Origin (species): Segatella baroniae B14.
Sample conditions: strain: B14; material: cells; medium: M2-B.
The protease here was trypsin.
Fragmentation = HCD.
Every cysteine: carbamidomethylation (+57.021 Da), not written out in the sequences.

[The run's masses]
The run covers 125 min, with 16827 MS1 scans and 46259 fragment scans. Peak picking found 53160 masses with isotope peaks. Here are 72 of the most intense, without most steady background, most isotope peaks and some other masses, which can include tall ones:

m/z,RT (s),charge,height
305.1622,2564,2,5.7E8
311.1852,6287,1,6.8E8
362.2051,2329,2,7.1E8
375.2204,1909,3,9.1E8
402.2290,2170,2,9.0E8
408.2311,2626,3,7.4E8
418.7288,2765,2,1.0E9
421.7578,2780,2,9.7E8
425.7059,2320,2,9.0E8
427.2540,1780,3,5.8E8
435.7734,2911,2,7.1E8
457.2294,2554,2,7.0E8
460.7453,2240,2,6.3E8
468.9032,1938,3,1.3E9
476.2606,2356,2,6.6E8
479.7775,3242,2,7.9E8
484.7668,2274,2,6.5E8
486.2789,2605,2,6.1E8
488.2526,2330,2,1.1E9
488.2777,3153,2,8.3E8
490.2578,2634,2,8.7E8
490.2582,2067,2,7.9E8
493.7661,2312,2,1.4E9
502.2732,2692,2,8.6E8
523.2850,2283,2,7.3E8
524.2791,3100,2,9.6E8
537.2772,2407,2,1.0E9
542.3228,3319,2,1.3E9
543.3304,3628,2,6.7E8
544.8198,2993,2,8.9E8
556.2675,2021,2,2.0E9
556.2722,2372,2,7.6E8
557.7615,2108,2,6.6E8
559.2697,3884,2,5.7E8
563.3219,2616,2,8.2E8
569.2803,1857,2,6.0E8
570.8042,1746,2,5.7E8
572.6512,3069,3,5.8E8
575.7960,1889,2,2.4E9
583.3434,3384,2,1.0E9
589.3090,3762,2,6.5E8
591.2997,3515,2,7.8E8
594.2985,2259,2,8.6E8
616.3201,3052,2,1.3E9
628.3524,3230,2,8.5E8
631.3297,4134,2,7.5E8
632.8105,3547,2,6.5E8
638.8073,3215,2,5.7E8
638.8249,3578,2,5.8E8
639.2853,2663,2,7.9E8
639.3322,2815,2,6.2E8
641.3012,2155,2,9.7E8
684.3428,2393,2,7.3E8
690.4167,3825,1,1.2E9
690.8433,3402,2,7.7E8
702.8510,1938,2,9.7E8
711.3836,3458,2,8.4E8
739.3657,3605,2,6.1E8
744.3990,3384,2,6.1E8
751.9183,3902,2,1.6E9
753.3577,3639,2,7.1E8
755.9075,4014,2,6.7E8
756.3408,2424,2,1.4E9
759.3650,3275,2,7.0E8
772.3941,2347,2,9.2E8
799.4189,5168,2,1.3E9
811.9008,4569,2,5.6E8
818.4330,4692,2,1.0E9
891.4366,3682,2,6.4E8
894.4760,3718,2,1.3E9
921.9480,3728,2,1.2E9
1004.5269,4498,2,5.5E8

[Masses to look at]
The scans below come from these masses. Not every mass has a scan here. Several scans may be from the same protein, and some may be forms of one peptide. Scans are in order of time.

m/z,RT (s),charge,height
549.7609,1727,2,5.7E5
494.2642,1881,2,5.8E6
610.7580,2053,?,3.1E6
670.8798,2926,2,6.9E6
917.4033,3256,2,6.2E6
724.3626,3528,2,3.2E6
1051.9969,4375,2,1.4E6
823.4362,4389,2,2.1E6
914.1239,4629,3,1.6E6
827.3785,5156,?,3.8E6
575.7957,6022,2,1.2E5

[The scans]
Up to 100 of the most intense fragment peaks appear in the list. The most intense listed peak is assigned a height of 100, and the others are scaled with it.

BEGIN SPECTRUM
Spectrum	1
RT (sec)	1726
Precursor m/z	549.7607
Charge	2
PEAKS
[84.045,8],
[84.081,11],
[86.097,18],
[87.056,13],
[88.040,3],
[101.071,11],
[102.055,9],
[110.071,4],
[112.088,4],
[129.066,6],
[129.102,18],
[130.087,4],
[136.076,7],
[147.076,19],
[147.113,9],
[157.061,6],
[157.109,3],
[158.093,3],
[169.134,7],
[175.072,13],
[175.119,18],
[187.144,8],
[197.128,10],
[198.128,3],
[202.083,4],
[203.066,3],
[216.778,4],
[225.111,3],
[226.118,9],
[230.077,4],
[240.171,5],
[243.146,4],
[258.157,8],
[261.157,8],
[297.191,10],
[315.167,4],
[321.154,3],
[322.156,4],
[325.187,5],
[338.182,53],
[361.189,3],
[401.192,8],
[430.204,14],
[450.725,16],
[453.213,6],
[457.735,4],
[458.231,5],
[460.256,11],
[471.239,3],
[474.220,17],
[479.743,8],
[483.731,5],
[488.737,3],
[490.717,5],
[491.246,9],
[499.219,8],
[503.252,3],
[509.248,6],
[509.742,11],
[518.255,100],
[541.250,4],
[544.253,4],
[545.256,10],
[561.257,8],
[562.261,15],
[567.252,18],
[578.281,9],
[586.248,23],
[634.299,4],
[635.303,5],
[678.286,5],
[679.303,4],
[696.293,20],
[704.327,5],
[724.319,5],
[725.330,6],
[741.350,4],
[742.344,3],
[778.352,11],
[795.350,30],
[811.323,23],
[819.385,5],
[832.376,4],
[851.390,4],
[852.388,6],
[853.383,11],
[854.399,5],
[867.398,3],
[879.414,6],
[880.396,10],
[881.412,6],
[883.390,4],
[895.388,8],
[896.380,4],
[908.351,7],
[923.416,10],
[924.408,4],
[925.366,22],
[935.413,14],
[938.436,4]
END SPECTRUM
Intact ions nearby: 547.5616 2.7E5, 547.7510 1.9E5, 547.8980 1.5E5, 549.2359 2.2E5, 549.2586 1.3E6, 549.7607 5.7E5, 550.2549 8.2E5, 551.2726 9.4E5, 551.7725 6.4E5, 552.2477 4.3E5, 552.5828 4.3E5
Best match: no confident match

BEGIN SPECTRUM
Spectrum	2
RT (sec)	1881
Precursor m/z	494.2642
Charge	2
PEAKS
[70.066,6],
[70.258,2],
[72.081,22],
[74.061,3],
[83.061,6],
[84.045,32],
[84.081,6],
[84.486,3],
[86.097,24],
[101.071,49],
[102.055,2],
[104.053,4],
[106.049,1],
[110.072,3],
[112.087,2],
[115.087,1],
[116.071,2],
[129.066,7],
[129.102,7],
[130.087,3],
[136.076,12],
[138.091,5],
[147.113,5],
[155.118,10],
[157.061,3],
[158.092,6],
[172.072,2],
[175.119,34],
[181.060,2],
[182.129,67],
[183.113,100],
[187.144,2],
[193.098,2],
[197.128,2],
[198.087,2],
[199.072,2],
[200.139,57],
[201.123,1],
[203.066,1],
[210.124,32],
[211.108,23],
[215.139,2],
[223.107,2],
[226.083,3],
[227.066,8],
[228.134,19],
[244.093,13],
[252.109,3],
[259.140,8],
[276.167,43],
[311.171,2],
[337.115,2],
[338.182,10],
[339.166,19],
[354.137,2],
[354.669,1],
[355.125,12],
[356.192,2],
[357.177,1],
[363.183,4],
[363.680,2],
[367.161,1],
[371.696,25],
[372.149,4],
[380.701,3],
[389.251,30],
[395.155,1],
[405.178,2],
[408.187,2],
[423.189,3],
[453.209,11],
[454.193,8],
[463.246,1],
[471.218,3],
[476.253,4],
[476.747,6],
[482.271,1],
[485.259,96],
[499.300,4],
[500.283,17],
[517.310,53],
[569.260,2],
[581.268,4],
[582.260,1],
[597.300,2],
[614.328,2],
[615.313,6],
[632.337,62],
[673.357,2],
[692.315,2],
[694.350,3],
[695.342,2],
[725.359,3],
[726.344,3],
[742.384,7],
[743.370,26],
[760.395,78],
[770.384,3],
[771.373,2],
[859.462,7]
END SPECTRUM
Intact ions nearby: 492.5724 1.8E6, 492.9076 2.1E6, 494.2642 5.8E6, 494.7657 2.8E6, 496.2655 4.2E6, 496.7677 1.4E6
Best match: QVQDQLTR 99%
Protein: 23S rRNA (Uracil-5-)-methyltransferase RumA (rumA, D8DWY8, Segatella baroniae)
Annotated peaks:
72.081	immonium V
74.061	immonium T
84.045	immonium Q-NH3
86.097	immonium L/I
101.071	a1
112.087	immonium R-NH3
158.092	y1-NH3
175.119	y1
187.144	LT-CO internal
197.128	LT-H2O internal
200.139	a2
210.124	b2-H2O
211.108	b2-NH3
215.139	LT internal
228.134	b2
244.093	QD internal
259.140	y2-NH3
276.167	y2
338.182	b3-H2O
339.166	b3-NH3
356.192	b3
357.177	DQL internal
371.696	y6-H2O++
372.149	QDQ internal
380.701	y6++
389.251	y3
453.209	b4-H2O
454.193	b4-NH3
471.218	b4
485.259	precursor-H2O++
499.300	y4-H2O
500.283	y4-NH3
517.310	y4
581.268	b5-H2O
614.328	y5-H2O
615.313	y5-NH3
632.337	y5
694.350	b6-H2O
695.342	b6-NH3
742.384	y6-H2O
743.370	y6-NH3
760.395	y6
859.462	y7

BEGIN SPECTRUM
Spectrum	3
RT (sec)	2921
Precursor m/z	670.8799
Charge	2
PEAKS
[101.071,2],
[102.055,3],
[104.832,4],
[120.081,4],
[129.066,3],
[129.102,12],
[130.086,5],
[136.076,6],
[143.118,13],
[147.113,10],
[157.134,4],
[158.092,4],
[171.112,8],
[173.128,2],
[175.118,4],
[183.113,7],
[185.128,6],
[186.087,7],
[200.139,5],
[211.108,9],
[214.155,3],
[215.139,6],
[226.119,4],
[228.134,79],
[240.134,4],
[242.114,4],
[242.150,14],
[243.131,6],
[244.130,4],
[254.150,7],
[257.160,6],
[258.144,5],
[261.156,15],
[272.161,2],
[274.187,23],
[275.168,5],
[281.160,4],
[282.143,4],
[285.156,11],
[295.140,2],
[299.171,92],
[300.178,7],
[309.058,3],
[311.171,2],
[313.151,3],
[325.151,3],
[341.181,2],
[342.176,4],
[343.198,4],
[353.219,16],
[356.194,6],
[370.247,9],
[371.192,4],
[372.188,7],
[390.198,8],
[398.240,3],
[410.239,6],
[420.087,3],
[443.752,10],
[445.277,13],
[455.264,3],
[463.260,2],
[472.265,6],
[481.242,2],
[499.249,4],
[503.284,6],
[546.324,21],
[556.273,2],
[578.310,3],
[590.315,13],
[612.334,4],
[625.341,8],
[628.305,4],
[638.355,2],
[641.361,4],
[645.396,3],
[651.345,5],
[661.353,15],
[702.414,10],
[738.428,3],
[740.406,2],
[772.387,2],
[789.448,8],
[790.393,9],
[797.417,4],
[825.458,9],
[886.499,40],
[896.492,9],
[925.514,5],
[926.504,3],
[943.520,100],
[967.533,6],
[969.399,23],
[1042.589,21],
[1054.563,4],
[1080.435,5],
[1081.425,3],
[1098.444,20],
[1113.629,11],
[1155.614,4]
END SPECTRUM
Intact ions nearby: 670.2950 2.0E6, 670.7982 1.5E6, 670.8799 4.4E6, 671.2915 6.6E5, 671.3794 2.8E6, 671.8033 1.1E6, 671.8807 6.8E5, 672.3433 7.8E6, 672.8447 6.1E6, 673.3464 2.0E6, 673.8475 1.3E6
Best match: not identified

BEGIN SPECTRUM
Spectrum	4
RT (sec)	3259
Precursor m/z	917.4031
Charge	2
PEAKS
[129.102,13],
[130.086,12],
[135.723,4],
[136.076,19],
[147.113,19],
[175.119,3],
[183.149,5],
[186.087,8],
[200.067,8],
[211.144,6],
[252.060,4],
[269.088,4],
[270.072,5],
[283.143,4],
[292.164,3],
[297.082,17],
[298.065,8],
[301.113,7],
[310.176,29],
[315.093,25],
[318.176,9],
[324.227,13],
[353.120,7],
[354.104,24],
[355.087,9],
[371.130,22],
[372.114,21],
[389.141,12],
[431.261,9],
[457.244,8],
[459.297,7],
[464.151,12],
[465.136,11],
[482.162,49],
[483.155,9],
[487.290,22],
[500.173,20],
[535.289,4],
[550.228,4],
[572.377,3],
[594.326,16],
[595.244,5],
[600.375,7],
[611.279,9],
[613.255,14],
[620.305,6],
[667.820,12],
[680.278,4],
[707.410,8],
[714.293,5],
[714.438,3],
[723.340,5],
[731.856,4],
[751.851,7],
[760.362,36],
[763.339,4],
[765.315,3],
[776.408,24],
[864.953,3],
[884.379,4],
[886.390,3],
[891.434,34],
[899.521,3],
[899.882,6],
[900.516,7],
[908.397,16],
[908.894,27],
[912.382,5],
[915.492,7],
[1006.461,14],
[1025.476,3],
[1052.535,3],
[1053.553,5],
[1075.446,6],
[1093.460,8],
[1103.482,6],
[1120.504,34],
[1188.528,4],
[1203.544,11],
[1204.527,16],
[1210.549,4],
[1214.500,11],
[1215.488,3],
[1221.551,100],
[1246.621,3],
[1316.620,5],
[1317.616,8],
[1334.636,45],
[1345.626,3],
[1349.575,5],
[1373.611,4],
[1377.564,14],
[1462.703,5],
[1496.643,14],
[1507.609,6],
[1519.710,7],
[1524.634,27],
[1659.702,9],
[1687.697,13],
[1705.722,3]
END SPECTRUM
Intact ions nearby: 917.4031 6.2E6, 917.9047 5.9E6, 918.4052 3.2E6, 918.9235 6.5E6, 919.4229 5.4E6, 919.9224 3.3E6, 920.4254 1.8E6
Best match: unassigned

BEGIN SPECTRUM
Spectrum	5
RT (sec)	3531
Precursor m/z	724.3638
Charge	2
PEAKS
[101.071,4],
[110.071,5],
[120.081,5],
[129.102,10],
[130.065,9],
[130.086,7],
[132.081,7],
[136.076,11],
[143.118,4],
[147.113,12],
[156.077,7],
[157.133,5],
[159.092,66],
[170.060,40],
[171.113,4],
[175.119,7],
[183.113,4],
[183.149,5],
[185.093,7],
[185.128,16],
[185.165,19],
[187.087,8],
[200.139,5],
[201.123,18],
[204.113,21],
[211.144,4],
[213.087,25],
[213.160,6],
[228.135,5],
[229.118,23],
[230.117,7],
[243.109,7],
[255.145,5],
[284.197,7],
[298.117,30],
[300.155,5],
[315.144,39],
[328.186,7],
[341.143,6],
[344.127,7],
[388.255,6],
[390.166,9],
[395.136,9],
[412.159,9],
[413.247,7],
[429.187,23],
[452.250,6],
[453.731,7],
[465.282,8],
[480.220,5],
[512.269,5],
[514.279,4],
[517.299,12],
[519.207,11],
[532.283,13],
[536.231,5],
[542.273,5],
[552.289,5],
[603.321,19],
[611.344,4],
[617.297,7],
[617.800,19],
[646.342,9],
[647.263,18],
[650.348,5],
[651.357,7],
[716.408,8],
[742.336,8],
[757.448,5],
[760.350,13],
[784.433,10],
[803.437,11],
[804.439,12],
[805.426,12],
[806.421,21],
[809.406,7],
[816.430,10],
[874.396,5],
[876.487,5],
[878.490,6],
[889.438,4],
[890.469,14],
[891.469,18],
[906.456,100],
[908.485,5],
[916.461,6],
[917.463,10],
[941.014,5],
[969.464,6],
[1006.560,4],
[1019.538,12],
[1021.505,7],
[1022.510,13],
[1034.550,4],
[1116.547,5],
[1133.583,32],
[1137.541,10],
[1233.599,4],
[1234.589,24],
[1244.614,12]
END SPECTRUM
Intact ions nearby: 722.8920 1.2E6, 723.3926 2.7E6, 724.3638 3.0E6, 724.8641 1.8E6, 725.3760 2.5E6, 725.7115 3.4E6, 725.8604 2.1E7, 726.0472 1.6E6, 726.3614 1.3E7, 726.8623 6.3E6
Best match: WQNLPYEEQIK 99%
Protein: 23S rRNA (Uracil-5-)-methyltransferase RumA (rumA, D8DWY8, Segatella baroniae)
Annotated peaks:
101.071	immonium Q
129.102	y1-H2O
130.086	y1-NH3
136.076	immonium Y
147.113	y1
159.092	immonium W
298.117	b2-NH3
315.144	b2
388.255	y3
390.166	PYE internal
412.159	b3-NH3
429.187	b3
453.731	y7++
514.279	a4
517.299	y4
519.207	PYEE internal
542.273	b4
646.342	y5
647.263	PYEEQ internal
760.350	PYEEQI internal
809.406	y6
889.438	y7-NH3
906.456	y7
1019.538	y8
1116.547	y9-NH3
1133.583	y9
1244.614	y10-NH3

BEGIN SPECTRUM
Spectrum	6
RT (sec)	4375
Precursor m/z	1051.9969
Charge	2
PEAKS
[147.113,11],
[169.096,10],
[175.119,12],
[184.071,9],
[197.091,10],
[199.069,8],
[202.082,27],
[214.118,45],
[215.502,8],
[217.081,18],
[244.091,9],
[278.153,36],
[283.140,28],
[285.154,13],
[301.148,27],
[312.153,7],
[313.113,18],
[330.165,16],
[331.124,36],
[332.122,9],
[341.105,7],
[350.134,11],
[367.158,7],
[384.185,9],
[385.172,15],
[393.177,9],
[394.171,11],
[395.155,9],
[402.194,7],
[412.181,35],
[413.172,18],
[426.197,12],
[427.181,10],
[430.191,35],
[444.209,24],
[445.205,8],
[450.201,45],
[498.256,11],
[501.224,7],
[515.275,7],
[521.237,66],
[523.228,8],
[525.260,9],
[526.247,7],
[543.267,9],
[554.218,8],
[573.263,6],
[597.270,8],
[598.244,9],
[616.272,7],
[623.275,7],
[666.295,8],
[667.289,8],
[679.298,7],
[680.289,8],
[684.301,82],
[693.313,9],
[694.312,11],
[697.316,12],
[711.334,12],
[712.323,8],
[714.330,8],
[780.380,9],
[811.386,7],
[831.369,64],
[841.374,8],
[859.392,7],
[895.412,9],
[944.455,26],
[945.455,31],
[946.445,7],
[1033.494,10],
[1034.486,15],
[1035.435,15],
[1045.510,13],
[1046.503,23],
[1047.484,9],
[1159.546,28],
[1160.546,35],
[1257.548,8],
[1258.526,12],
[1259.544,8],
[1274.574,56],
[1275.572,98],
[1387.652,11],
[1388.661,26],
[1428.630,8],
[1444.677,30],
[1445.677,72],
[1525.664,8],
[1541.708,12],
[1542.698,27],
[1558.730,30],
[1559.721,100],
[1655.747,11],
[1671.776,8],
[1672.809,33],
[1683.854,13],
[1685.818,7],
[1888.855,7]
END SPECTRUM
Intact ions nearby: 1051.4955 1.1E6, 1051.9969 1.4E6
Best match: VNSEIN(deam)GIDNTLFYAGDMK with an M+1 precursor 65%; or VNSEINGIDNTLFYAGDMK with an M+2 precursor 15%; or VNSEINGIDN(deam)TLFYAGDMK with an M+1 precursor 5%
A deamidated peptide is hard to tell from a heavier isotope of the unmodified one.
Protein: 23S rRNA (Uracil-5-)-methyltransferase RumA (rumA, D8DWY8, Segatella baroniae)
Annotated peaks (top candidate):
147.113	y1
184.071	NS-H2O internal
197.091	b2-NH3
199.069	SE-H2O internal
202.082	NS internal
214.118	b2
217.081	SE internal
244.091	AGD internal
278.153	y2
283.140	b3-H2O
301.148	b3
312.153	SEI-H2O internal
313.113	NSE-H2O internal
330.165	SEI internal
331.124	NSE internal
393.177	y3
402.194	a4
412.181	b4-H2O
413.172	b4-NH3
430.191	b4
444.209	NSEI internal
450.201	y4
521.237	y5
525.260	b5-H2O
526.247	b5-NH3
666.295	y6-H2O
684.301	y6
697.316	b7-H2O
714.330	y13-NH3++
811.386	b8-NH3
831.369	y7
944.455	y8
945.455	y8 isotope
1045.510	y9
1159.546	y10
1160.546	y10 isotope
1257.548	y11-NH3
1274.574	y11
1275.572	y11 isotope
1387.652	y12
1388.661	y12 isotope
1444.677	y13
1445.677	y13 isotope
1541.708	y14-H2O
1542.698	y14-NH3
1559.721	y14
1655.747	y15-NH3
1672.809	y15
1888.855	y17

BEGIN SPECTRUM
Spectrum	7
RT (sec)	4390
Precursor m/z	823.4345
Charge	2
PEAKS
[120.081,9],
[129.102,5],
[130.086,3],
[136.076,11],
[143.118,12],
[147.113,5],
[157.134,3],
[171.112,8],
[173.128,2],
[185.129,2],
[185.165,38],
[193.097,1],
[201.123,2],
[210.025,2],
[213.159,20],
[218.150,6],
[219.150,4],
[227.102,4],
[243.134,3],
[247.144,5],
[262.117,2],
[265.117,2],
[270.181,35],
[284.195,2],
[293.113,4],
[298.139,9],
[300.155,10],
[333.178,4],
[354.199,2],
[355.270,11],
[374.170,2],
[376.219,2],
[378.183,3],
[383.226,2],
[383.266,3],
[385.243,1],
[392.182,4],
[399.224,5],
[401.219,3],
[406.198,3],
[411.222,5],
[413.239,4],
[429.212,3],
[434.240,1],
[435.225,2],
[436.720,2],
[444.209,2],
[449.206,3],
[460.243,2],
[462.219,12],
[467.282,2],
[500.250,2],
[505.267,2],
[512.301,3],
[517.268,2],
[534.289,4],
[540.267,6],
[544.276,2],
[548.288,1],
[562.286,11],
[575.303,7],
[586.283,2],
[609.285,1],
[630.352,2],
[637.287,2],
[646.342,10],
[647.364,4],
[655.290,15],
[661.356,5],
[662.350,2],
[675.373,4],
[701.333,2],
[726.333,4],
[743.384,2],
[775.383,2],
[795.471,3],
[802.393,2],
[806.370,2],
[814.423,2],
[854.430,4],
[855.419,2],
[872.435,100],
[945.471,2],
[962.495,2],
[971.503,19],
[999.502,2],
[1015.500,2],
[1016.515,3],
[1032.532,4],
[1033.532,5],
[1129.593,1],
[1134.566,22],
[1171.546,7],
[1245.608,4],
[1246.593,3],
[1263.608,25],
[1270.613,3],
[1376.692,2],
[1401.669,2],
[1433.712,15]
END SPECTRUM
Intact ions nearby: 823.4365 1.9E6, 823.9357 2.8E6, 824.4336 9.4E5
Best match: VIGIEYVPEAIEDAK 99%
Protein: 23S rRNA (Uracil-5-)-methyltransferase RumA (rumA, D8DWY8, Segatella baroniae)
Annotated peaks:
129.102	y1-H2O
130.086	y1-NH3
136.076	immonium Y
143.118	IG-CO internal
147.113	y1
157.134	AI-CO internal
171.112	IG internal
185.129	AI internal
185.165	a2
201.123	y2-NH3
213.159	b2
218.150	y2
227.102	PE internal
243.134	IE internal
265.117	EY-CO internal
270.181	b3
284.195	IGI internal
293.113	EY internal
298.139	PEA internal
300.155	GIE internal
333.178	y3
355.270	a4
374.170	EYV-H2O internal
383.266	b4
392.182	EYV internal
406.198	IEY internal
411.222	PEAI internal
413.239	IGIE internal
436.720	y8++
444.209	y4-H2O
462.219	y4
505.267	IEYV internal
540.267	PEAIE internal
575.303	y5
646.342	y6
655.290	PEAIED internal
675.373	b6
775.383	y7
854.430	y8-H2O
872.435	y8
971.503	y9
1134.566	y10
1245.608	y11-H2O
1246.593	y11-NH3
1263.608	y11
1376.692	y12
1433.712	y13

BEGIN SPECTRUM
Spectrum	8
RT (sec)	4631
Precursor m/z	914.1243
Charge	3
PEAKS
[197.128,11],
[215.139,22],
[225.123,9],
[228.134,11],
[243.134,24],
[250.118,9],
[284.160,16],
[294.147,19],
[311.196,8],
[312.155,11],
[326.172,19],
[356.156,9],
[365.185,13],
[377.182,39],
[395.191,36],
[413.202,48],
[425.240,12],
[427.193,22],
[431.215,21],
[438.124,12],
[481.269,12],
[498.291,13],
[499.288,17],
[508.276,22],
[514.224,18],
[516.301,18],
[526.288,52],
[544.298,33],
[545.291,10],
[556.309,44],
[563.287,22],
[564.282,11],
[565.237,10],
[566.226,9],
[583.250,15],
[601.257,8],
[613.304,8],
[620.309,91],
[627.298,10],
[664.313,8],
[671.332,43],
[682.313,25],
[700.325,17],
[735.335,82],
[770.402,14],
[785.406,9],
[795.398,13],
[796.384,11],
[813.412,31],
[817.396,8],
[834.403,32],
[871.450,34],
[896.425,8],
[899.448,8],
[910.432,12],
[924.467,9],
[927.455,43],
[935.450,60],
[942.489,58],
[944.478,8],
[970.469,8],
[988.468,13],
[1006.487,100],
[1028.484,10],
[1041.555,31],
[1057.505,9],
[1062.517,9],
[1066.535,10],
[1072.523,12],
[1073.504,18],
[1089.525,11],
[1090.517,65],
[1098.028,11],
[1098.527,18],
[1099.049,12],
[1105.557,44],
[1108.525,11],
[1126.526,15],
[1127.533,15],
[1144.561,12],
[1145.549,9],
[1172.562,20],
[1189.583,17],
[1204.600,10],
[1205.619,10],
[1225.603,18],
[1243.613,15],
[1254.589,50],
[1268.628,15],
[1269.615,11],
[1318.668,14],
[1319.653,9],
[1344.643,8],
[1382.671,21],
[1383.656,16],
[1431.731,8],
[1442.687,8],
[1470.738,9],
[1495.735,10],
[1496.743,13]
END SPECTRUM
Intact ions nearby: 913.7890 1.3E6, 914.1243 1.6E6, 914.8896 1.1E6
Best match: unassigned

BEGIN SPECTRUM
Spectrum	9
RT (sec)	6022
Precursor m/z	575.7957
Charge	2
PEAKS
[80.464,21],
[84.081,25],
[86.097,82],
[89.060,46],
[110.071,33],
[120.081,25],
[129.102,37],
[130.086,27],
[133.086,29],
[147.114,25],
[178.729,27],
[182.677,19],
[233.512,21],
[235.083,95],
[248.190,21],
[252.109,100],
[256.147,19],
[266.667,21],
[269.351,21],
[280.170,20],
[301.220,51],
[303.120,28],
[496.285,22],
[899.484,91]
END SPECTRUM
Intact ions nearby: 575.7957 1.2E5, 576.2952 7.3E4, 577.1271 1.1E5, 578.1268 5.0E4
Best match: unassigned

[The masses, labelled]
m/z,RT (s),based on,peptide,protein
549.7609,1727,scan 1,no label,-
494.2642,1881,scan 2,QVQDQLTR,rumA
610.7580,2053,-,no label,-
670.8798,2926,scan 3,no label,-
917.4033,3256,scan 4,no label,-
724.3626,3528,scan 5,WQNLPYEEQIK,rumA
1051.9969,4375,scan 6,VNSEIN(deam)GIDNTLFYAGDMK with an M+1 precursor (uncertain),rumA
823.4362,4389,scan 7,VIGIEYVPEAIEDAK,rumA
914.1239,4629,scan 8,no label,-
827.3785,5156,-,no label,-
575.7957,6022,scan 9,no label,-

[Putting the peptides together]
- Scans 2, 5, 6 and 7: 4 peptides of 23S rRNA (Uracil-5-)-methyltransferase RumA (rumA, D8DWY8, Segatella baroniae). These scans cover residues 92-102, 107-114 and 362-395 of its 484 residues.